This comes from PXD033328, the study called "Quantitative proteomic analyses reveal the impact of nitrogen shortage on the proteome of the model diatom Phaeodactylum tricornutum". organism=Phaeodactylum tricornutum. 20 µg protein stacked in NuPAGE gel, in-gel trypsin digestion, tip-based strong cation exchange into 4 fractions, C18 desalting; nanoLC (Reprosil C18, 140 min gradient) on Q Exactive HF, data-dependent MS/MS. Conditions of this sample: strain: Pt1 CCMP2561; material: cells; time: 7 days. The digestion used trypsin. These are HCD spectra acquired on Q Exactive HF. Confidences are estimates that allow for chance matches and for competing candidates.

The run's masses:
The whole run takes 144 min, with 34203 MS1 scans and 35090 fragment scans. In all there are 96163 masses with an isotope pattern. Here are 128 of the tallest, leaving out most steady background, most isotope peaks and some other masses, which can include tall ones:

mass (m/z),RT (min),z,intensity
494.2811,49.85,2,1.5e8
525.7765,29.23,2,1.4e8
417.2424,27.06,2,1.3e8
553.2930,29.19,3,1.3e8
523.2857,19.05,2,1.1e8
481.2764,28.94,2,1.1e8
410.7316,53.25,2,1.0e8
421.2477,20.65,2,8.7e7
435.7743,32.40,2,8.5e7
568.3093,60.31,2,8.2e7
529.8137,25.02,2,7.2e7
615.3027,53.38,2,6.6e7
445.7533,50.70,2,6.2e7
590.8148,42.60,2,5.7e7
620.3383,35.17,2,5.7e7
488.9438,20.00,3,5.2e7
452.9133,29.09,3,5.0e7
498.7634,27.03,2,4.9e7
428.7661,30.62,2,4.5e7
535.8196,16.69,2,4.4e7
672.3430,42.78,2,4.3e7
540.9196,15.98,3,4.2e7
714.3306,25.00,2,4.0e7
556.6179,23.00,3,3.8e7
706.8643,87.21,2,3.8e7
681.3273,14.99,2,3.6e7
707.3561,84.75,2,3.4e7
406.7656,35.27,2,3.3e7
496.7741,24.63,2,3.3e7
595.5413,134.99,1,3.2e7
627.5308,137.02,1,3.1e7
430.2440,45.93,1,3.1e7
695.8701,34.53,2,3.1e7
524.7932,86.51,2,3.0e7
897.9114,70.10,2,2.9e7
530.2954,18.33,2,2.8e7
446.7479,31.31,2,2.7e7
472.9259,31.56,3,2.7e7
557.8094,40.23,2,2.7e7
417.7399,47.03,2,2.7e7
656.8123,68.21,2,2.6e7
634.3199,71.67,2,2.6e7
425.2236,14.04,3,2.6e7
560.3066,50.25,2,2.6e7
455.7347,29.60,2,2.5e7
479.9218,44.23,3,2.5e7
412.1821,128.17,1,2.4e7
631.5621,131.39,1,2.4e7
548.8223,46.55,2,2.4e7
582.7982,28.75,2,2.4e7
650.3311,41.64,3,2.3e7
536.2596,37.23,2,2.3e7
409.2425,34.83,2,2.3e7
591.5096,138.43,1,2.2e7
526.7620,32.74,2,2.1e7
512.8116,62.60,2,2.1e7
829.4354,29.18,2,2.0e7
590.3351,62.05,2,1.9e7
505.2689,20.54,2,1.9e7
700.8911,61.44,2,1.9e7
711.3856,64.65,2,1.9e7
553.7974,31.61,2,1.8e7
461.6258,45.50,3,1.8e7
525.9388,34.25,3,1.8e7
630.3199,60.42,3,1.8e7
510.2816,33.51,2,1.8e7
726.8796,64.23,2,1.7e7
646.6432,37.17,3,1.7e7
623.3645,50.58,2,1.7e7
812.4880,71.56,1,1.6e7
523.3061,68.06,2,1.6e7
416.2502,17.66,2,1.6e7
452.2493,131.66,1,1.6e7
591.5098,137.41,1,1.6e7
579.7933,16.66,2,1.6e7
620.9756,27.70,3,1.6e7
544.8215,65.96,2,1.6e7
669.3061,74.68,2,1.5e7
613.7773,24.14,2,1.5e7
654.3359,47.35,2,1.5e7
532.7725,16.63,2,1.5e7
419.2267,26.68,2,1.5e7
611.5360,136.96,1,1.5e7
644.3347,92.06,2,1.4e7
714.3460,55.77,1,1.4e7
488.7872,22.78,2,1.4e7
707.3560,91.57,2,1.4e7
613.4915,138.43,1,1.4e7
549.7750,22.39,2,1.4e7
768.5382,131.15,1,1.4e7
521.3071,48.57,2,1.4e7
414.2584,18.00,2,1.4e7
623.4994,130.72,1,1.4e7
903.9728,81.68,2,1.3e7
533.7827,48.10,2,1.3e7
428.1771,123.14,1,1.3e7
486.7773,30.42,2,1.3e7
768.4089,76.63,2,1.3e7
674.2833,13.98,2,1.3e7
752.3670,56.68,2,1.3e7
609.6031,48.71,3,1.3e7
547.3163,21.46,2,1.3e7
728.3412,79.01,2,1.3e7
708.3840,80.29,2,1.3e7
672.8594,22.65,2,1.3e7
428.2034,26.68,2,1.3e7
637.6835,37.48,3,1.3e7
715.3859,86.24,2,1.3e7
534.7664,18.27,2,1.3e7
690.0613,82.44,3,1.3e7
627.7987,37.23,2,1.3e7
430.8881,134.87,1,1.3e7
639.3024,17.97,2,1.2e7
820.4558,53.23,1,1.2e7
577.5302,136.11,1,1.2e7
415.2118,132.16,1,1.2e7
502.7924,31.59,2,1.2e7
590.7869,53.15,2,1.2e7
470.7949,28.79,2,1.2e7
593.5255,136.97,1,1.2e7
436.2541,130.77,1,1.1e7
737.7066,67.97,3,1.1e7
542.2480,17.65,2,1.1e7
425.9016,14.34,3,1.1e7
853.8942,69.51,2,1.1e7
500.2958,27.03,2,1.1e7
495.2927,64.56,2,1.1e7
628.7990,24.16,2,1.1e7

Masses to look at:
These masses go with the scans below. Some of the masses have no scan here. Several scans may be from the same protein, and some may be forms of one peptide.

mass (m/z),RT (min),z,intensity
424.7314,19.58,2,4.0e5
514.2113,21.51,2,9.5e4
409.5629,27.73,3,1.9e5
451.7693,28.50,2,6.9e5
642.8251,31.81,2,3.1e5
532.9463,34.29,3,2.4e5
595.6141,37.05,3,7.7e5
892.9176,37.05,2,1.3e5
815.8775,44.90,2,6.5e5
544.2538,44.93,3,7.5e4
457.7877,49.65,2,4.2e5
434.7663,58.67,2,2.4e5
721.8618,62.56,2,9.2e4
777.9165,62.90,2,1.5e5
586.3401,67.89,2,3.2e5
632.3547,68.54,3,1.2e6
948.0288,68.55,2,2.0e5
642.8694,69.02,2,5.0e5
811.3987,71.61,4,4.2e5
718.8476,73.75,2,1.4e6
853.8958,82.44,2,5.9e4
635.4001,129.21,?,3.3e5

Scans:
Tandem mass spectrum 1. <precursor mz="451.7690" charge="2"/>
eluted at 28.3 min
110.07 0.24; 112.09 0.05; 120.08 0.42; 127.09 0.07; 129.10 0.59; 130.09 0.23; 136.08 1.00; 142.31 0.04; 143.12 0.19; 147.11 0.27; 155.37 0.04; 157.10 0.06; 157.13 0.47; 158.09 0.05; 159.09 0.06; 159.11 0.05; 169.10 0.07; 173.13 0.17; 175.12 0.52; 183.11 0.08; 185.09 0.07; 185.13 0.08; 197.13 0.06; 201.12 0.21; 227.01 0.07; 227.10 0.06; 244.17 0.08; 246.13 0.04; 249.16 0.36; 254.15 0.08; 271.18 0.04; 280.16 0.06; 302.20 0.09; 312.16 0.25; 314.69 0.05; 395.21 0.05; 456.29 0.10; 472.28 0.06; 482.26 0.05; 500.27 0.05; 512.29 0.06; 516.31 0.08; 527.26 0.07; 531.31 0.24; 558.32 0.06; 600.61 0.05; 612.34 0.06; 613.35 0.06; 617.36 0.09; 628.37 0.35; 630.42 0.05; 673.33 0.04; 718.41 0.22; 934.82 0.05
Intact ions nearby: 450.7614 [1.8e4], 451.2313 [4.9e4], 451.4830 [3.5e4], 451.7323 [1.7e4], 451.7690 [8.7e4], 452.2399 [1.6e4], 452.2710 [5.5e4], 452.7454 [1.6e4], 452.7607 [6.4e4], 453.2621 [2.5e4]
Fragment ions: 112.09 (imm R-NH3), 157.13 (a2), 158.09 (y1-NH3), 175.12 (y1), 185.13 (b2), 271.18 (y2-NH3), 516.31 (y4), 617.36 (y5), 718.41 (y6)
Potential peptides: {"ALTTEVIR": "95%"}
From: Large ribosomal subunit protein bL17c (PTTT1_LOCUS1929, A0A8J9SMA6)

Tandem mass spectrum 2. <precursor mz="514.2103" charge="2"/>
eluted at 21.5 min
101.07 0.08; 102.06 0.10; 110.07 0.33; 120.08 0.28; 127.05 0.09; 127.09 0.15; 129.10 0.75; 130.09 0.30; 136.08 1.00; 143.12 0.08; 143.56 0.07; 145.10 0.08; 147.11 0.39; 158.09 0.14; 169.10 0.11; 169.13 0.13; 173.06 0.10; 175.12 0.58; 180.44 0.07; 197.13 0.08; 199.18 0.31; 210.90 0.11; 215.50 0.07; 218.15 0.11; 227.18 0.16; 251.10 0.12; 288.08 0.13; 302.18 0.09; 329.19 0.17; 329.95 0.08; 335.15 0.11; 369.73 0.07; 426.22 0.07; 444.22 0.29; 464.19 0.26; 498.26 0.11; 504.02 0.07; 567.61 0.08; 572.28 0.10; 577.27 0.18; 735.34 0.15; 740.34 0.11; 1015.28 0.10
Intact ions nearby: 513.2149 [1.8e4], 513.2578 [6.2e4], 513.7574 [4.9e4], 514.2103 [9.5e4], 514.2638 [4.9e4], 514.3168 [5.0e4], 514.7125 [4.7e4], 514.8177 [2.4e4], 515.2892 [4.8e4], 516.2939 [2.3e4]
Fragment ions: 102.06 (imm E), 136.08 (imm Y), 158.09 (y1-NH3), 173.06 (b2), 175.12 (y1), 288.08 (b3), 335.15 (y2), 464.19 (y3), 577.27 (y4), 740.34 (y5)
Potential peptides: {"GDDYLEC[+57.0215]R": "99%"}
From: Pyruvate kinase (PK1, Q2TSX0)

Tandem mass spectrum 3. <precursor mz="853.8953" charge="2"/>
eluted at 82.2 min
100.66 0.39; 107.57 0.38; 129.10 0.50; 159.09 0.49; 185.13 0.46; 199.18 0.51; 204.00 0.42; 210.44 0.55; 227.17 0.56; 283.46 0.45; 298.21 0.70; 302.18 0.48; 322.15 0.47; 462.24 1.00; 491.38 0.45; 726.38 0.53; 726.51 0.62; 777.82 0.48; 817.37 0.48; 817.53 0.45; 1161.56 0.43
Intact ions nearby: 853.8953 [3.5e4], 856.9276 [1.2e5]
Fragment ions: no assignments
Potential peptides: no confident match

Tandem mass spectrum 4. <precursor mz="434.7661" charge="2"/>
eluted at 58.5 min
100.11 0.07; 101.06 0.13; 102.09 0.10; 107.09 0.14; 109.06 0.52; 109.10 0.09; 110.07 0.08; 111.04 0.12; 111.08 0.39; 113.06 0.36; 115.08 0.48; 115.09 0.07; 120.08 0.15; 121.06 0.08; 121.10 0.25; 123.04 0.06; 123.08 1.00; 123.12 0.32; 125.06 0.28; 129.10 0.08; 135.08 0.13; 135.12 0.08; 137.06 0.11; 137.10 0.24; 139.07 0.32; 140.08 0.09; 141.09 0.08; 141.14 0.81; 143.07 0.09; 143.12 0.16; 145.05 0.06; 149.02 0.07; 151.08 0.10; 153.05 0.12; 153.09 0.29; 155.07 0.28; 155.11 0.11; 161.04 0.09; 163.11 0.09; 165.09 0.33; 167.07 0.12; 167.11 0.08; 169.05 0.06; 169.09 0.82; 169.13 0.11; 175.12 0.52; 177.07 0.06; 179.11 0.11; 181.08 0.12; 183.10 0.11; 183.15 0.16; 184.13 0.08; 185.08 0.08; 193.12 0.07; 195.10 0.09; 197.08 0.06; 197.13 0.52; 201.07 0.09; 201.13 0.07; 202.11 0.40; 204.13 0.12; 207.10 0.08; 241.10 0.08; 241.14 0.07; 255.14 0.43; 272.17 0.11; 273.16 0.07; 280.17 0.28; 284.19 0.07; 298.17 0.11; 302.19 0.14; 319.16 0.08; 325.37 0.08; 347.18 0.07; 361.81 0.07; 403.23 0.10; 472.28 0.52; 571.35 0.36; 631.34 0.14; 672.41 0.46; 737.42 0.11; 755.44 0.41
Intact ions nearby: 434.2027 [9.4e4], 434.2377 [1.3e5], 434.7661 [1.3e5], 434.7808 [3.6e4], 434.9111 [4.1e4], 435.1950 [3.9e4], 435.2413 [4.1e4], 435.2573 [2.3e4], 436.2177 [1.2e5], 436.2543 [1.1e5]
Fragment ions: no assignments
Potential peptides: no confident match

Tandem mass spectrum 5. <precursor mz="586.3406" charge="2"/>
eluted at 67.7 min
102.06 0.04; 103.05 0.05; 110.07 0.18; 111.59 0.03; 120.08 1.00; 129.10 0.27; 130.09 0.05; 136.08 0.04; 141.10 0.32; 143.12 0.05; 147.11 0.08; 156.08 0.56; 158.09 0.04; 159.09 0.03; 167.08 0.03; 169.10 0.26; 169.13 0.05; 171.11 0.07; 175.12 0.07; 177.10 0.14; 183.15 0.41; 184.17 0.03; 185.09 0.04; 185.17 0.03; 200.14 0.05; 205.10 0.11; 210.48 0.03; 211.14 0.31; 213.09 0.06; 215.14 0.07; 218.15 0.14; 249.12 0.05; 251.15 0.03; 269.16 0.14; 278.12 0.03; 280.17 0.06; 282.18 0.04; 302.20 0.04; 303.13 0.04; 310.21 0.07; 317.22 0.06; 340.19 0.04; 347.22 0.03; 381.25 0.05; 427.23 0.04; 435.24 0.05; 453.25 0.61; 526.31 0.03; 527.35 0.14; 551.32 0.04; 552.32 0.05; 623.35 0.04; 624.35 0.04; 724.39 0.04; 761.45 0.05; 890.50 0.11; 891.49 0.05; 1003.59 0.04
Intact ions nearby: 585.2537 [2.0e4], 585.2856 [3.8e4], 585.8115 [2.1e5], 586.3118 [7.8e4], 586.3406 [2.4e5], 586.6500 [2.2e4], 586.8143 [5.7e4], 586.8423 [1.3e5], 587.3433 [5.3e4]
Fragment ions: 102.06 (imm E), 120.08 (imm F), 129.10 (y1-H2O), 130.09 (y1-NH3), 141.10 (a2), 147.11 (y1), 169.10 (b2), 200.14 (y2-H2O), 218.15 (y2), 282.18 (b3), 310.21 (PLV internal), 317.22 (y3), 340.19 (PLE internal), 381.25 (PLVA internal), 527.35 (y5), 761.45 (y7), 890.50 (y8), 1003.59 (y9)
Potential peptides: {"APLESFPLVAK": "99%"}
From: Transcription initiation factor IIF subunit alpha (PHATRDRAFT_49254, B7GA02)

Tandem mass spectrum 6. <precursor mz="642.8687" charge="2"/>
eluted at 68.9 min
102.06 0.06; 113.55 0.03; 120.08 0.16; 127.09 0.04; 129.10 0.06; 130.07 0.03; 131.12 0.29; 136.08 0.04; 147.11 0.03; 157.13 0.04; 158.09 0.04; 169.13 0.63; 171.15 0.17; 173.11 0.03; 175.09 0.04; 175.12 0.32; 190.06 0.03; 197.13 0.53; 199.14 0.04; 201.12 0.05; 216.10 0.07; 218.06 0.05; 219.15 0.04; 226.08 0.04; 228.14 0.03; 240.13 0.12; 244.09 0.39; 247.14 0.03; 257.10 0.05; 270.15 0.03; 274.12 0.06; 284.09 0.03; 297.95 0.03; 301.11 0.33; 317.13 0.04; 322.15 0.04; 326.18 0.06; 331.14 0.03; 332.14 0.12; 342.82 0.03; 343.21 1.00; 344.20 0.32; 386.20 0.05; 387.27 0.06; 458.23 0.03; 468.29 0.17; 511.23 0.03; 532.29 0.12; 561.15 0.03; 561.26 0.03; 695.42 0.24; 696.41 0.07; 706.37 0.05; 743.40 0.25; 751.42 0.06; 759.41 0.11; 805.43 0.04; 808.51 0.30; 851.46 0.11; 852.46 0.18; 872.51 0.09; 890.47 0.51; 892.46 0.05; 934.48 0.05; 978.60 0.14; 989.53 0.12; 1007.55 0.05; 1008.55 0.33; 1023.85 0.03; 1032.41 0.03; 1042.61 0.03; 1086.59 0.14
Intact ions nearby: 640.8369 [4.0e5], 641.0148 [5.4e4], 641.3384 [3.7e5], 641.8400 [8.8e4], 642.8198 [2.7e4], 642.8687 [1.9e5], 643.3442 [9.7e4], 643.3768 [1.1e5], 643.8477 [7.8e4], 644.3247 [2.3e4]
Fragment ions: 120.08 (imm F), 158.09 (y1-NH3), 171.15 (a2), 175.12 (y1), 199.14 (b2), 326.18 (y3-NH3), 343.21 (y3), 458.23 (y4), 743.40 (y7), 890.47 (y8), 989.53 (y9), 1086.59 (y10)
Potential peptides: {"VVPVFVSVDPAR": "99%"}
From: Thioredoxin domain-containing protein (PTTT1_LOCUS21032, A0A8J9SL63)

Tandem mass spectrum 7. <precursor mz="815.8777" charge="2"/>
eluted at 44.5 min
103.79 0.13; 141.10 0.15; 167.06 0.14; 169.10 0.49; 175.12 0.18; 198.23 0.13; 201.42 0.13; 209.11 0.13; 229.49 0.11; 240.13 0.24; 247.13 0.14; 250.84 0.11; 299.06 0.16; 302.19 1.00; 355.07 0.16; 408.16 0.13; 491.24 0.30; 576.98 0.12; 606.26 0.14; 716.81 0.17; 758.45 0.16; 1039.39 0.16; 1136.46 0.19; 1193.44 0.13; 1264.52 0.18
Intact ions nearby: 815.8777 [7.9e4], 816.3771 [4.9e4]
Fragment ions: 175.12 (y1), 240.13 (PAA internal), 491.24 (y4), 606.26 (y5), 716.81 (y13++), 1039.39 (y8), 1136.46 (y9), 1264.52 (y11)
Potential peptides: {"VVPAAGPSC[+57.0215]WDGVC[+57.0215]R": "99%"}
From: Pyruvate kinase (PK1, Q2TSX0)

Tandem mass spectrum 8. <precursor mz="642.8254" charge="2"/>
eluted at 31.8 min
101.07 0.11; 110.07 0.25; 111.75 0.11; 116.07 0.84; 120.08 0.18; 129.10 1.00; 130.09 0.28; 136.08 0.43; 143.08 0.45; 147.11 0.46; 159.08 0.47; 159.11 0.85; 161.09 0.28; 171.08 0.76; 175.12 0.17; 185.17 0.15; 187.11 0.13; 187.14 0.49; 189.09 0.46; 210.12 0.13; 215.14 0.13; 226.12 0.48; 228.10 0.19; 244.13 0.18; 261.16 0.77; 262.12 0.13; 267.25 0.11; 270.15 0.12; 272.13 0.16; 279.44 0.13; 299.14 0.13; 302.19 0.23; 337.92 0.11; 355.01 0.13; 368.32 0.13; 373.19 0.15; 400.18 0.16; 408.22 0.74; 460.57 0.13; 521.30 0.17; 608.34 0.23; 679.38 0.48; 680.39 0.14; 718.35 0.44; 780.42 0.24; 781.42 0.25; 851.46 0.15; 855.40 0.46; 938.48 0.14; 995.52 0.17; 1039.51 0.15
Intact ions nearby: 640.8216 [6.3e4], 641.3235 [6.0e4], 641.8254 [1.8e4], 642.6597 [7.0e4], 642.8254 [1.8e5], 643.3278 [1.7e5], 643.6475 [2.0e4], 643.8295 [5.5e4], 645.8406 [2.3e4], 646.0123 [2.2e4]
Fragment ions: 120.08 (imm F), 129.10 (y1-H2O), 130.09 (y1-NH3), 147.11 (y1), 161.09 (a2), 171.08 (b2-H2O), 189.09 (b2), 244.13 (y2-NH3), 261.16 (y2), 272.13 (b3-H2O), 408.22 (y3), 521.30 (y4), 608.34 (y5), 679.38 (y6), 780.42 (y7), 851.46 (y8), 938.48 (y9), 995.52 (y10)
Potential peptides: {"STTGSATASIFNK": "99%"}
From: Fe2OG dioxygenase domain-containing protein (PHATRDRAFT_49409, B7GAH8)

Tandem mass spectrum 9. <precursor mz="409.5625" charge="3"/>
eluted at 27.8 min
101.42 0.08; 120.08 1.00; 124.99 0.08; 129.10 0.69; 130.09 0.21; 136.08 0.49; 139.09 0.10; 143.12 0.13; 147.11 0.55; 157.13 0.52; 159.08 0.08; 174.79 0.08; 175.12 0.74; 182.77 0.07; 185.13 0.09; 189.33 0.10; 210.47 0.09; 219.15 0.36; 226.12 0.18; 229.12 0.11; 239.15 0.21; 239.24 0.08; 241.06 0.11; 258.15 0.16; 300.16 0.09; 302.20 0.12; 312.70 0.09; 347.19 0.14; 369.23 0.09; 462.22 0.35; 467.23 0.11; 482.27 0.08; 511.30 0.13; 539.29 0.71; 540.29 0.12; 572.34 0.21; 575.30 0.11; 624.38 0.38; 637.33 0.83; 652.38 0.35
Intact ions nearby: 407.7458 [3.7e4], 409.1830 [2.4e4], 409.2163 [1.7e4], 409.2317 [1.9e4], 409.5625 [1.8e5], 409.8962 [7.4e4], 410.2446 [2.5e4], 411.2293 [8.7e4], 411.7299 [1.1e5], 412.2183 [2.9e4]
Fragment ions: 120.08 (b2-NH3++), 129.10 (y1-H2O), 130.09 (y1-NH3), 147.11 (y1), 239.15 (b2-NH3), 258.15 (y2-H2O), 300.16 (EGL internal), 347.19 (y3), 462.22 (y4), 482.27 (b4), 511.30 (a5), 539.29 (b5), 575.30 (y5), 624.38 (a6), 652.38 (b6)
Potential peptides: {"VRPEGLLDAEK": "99%"}
From: GAF domain-containing protein (PHATRDRAFT_10742, B7FU53)

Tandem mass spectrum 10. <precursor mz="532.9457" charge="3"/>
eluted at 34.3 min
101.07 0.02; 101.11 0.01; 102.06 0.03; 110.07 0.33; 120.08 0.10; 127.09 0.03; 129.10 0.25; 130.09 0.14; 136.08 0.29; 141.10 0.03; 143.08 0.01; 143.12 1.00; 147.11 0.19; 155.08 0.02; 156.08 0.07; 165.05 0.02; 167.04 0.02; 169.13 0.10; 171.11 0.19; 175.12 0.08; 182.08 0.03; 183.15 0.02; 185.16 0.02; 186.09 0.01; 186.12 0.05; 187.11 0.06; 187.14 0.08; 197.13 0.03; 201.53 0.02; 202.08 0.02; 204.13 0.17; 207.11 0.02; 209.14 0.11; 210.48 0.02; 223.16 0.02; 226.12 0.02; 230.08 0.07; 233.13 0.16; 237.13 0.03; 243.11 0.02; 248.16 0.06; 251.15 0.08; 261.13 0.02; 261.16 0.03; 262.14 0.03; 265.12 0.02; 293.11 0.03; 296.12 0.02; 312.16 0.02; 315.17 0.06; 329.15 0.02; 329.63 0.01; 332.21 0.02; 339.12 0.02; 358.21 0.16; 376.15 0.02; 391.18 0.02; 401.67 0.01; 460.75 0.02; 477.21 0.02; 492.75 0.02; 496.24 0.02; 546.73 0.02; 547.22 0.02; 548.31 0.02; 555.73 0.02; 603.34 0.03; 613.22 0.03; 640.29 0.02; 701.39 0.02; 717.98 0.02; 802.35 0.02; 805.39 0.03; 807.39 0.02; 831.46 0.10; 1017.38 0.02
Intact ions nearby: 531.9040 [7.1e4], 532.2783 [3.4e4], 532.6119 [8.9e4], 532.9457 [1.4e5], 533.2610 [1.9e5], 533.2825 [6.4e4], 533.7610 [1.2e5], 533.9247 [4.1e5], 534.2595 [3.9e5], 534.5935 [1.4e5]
Fragment ions: 101.07 (imm Q), 101.11 (imm K), 110.07 (imm H), 129.10 (y1-H2O), 130.09 (y1-NH3), 147.11 (y1), 186.12 (y2-H2O), 187.11 (y2-NH3), 202.08 (a2), 204.13 (y2), 230.08 (b2), 261.16 (y3), 329.15 (b3), 358.21 (y4), 460.75 (y9-CH4SO++), 492.75 (y9++)
Potential peptides: {"NDVAVLHM[+15.9949]TLQPGGK via the M+1 peak": "99%"}
From: Pirin (PHATRDRAFT_34715, B7FWH1)

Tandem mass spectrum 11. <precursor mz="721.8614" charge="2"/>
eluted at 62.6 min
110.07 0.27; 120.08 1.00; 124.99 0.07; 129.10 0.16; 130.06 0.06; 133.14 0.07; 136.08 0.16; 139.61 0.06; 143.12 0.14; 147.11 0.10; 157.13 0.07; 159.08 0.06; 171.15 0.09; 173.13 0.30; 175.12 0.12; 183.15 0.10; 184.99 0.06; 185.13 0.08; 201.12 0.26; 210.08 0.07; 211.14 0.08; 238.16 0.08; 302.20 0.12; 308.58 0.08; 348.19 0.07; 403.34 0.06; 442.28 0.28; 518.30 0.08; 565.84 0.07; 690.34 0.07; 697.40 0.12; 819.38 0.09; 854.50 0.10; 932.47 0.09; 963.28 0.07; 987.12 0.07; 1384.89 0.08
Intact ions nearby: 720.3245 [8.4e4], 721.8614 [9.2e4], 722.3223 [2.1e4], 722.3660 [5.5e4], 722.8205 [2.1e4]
Fragment ions: 120.08 (imm F), 129.10 (y1-H2O), 136.08 (imm Y), 147.11 (y1), 173.13 (a2), 201.12 (b2), 348.19 (b3), 518.30 (y5), 690.34 (y7), 819.38 (y8), 932.47 (y9)
Potential peptides: {"SLFYIEGDSNAVK": "99%"}
From: Pirin (PHATRDRAFT_34715, B7FWH1)

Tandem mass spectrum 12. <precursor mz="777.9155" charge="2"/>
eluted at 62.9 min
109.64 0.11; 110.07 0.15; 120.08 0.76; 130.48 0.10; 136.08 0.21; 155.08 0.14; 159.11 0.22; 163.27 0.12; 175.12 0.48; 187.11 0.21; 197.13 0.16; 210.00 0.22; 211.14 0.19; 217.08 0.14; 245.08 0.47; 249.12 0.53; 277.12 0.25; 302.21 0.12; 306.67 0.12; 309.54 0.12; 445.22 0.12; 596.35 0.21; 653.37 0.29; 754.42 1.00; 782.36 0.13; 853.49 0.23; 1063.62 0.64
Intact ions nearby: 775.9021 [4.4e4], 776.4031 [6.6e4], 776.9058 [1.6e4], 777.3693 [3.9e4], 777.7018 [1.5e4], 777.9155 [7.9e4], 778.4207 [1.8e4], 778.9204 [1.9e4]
Fragment ions: 120.08 (imm F), 155.08 (GP internal), 175.12 (y1), 211.14 (PL internal), 249.12 (a2), 277.12 (b2), 596.35 (y5), 653.37 (y6), 754.42 (y7), 853.49 (y8), 1063.62 (y10)
Potential peptides: {"FETNPLVTGPPNIR": "99%"}
From: GAF domain-containing protein (PHATRDRAFT_10742, B7FU53)

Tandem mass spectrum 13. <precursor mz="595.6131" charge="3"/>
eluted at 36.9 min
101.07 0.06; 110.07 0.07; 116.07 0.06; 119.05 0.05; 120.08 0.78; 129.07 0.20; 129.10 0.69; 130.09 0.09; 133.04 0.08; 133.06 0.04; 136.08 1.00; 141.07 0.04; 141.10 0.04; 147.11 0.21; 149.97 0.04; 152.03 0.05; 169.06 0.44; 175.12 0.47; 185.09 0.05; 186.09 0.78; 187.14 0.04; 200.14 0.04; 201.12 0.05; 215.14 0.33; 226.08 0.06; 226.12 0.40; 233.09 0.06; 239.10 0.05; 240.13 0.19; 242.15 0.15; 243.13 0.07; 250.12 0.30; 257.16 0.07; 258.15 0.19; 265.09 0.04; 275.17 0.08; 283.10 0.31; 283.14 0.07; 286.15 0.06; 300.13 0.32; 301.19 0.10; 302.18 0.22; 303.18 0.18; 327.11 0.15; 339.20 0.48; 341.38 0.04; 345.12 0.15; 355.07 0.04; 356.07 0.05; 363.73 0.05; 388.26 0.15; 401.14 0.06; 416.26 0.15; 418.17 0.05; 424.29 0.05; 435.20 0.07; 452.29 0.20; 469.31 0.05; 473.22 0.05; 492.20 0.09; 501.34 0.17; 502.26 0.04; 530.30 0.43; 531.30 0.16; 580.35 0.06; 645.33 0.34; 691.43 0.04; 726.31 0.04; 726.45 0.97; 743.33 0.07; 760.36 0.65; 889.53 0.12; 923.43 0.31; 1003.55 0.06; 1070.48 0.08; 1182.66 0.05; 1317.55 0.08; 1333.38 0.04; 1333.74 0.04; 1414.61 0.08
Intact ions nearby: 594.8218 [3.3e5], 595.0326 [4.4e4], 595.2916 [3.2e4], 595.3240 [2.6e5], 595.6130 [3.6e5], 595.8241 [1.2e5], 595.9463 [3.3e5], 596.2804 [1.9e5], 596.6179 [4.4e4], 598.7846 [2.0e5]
Fragment ions: 101.07 (imm Q), 120.08 (imm F), 133.04 (imm C(cam)), 136.08 (imm Y), 175.12 (y1), 215.14 (a2), 243.13 (b2), 286.15 (y2-NH3), 303.18 (y2), 327.11 (PSC[+57.0215]-H2O internal), 345.12 (PSC[+57.0215] internal), 416.26 (y3), 473.22 (KPSC[+57.0215] internal), 492.20 (PSC[+57.0215]F internal), 530.30 (y4), 645.33 (y5), 743.33 (y6-NH3), 760.36 (y6), 923.43 (y7), 1070.48 (y8), 1317.55 (y10), 1414.61 (y11)
Potential peptides: {"IEKPSC[+57.0215]FYDDNLQR": "99%"}
From: Pyruvate kinase (PK1, Q2TSX0)
Probable co-eluting peptide: GQNYPQLLQK/2 at m/z 594.82, with 147.11 (y1), 186.09 (b2), 275.17 (y2), 300.13 (b3), 388.26 (y3), 501.34 (y4), 726.45 (y6)

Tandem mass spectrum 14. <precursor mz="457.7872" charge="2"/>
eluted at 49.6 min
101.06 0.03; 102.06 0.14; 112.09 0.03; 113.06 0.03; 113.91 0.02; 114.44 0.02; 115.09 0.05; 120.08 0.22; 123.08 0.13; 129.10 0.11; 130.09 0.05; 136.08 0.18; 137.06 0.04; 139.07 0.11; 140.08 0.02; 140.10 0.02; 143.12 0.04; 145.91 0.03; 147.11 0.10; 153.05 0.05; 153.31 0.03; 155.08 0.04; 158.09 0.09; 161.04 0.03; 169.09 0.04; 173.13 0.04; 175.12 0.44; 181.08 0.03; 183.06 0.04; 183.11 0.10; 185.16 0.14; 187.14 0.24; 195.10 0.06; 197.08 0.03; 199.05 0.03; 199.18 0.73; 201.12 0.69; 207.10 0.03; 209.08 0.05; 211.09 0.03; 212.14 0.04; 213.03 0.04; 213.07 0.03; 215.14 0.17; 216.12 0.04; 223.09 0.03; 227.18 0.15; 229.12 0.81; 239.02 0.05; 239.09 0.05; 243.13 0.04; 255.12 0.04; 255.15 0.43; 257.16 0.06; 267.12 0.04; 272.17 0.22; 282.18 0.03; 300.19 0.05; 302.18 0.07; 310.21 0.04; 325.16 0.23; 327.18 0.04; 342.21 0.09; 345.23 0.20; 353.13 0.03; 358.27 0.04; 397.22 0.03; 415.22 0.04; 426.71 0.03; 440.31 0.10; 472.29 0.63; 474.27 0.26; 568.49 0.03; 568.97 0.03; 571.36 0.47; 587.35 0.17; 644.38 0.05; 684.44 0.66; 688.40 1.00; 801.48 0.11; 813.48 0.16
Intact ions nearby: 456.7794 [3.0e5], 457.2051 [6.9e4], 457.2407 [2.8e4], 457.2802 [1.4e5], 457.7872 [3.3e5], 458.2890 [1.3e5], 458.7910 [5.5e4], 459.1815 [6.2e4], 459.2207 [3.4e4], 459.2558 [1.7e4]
Fragment ions: 102.06 (imm E), 112.09 (imm R-NH3), 158.09 (y1-NH3), 175.12 (y1), 199.18 (a2), 227.18 (b2), 257.16 (y2-NH3), 310.21 (b3-H2O), 345.23 (y3), 415.22 (TLEA internal), 474.27 (y4), 587.35 (y5), 688.40 (y6), 801.48 (y7)
Potential peptides: {"LITLEAVR": "99%"}
From: Transcription initiation factor IIF subunit alpha (PHATRDRAFT_49254, B7GA02)

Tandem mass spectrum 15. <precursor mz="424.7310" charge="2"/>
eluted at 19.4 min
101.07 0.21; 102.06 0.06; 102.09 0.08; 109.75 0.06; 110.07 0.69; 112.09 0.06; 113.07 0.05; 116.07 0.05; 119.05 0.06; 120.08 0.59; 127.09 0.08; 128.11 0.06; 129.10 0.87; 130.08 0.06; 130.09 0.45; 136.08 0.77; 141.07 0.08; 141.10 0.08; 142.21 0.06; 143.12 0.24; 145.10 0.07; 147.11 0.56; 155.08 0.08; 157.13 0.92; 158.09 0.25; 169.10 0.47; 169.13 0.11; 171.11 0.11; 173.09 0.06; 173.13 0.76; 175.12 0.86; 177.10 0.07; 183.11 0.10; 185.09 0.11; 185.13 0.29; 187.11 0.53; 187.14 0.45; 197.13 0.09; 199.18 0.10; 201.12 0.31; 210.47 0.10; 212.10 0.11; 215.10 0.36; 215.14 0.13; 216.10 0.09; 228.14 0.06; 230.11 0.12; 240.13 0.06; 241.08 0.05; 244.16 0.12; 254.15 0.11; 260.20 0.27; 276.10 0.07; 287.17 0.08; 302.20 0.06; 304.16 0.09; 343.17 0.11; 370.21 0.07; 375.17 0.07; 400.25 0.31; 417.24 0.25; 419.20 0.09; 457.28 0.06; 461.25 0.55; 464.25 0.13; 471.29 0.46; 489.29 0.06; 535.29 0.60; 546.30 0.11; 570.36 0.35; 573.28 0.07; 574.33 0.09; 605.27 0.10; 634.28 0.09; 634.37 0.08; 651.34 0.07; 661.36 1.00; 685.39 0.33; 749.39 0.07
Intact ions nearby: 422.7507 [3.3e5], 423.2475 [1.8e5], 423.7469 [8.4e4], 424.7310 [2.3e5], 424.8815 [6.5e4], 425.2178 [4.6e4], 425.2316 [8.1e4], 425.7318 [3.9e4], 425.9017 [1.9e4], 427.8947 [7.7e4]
Fragment ions: 129.10 (y1-H2O), 130.09 (y1-NH3), 147.11 (y1), 187.11 (a2), 215.10 (b2), 260.20 (y2), 400.25 (y4-CH4SO), 464.25 (y4), 471.29 (y5-CH4SO), 535.29 (y5), 570.36 (y6-CH4SO), 685.39 (y7-CH4SO), 749.39 (y7)
Potential peptides: {"VDVAGM[+15.9949]IK": "99%"}
From: Pyruvate kinase (PK1, Q2TSX0)

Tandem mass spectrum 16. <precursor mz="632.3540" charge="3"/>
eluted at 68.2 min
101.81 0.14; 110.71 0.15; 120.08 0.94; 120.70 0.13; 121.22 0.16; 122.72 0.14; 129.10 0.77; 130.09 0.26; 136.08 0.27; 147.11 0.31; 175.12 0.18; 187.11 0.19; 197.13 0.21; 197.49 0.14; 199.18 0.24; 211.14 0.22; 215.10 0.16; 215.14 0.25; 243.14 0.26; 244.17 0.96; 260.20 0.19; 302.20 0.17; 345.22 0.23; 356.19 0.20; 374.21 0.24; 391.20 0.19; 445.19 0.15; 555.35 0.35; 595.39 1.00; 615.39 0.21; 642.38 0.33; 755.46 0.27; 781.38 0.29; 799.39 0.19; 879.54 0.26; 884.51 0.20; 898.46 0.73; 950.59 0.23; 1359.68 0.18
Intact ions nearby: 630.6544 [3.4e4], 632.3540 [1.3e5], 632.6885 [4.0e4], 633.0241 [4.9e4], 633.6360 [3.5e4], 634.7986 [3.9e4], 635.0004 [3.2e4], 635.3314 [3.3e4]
Fragment ions: 129.10 (y1-H2O), 130.09 (y1-NH3), 147.11 (y1), 244.17 (y2), 345.22 (y3), 391.20 (b8-H2O++), 555.35 (y5), 642.38 (y6), 755.46 (y7), 781.38 (b8-H2O), 799.39 (b8), 884.51 (y8), 898.46 (b9)
Potential peptides: {"KGVNTPDSVLEISPLTPK": "99%"}
From: Pyruvate kinase (PK1, Q2TSX0)

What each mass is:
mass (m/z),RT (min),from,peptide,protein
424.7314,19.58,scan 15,VDVAGM[+15.9949]IK,PK1
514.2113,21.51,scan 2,GDDYLEC[+57.0215]R,PK1
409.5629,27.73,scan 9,VRPEGLLDAEK,GAF domain-containing protein (B7FU53)
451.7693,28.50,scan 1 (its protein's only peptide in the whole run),ALTTEVIR,Large ribosomal subunit protein bL17c (A0A8J9SMA6) (rests on one peptide)
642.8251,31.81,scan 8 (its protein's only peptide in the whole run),STTGSATASIFNK,Fe2OG dioxygenase domain-containing protein (B7GAH8) (rests on one peptide)
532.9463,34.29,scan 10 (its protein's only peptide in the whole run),NDVAVLHM[+15.9949]TLQPGGK via the M+1 peak,Pirin (B7FWH1) (rests on one peptide)
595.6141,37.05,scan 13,IEKPSC[+57.0215]FYDDNLQR,PK1
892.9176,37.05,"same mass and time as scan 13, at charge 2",IEKPSC[+57.0215]FYDDNLQR,PK1
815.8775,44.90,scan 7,VVPAAGPSC[+57.0215]WDGVC[+57.0215]R,PK1
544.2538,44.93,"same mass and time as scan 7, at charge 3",VVPAAGPSC[+57.0215]WDGVC[+57.0215]R,PK1
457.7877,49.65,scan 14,LITLEAVR,Transcription initiation factor IIF subunit alpha (B7GA02)
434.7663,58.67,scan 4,unknown,-
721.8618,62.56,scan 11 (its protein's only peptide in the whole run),SLFYIEGDSNAVK,Pirin (B7FWH1) (rests on one peptide)
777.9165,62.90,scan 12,FETNPLVTGPPNIR,GAF domain-containing protein (B7FU53)
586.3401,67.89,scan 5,APLESFPLVAK,Transcription initiation factor IIF subunit alpha (B7GA02)
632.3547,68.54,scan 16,KGVNTPDSVLEISPLTPK,PK1
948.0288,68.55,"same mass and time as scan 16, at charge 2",KGVNTPDSVLEISPLTPK,PK1
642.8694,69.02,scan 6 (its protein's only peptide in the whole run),VVPVFVSVDPAR,Thioredoxin domain-containing protein (A0A8J9SL63) (rests on one peptide)
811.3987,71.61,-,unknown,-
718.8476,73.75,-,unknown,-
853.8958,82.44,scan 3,unknown,-
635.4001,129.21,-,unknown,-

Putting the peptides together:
- Scans 2, 7, 13, 15 and 16: 5 peptides of Pyruvate kinase (PK1, Q2TSX0). These scans cover residues 288-303, 306-323, 374-387 and 649-663 of its 665 residues.
- Scans 5 and 14: 2 peptides of Transcription initiation factor IIF subunit alpha (PHATRDRAFT_49254, B7GA02). These scans cover residues 46-56 and 517-524 of its 586 residues.
- Scans 9 and 12: 2 peptides of GAF domain-containing protein (PHATRDRAFT_10742, B7FU53). These scans cover residues 94-107 and 132-142 of its 153 residues.
- Scans 10 and 11: 2 peptides of Pirin (PHATRDRAFT_34715, B7FWH1). These scans cover residues 200-214 and 229-241 of its 352 residues.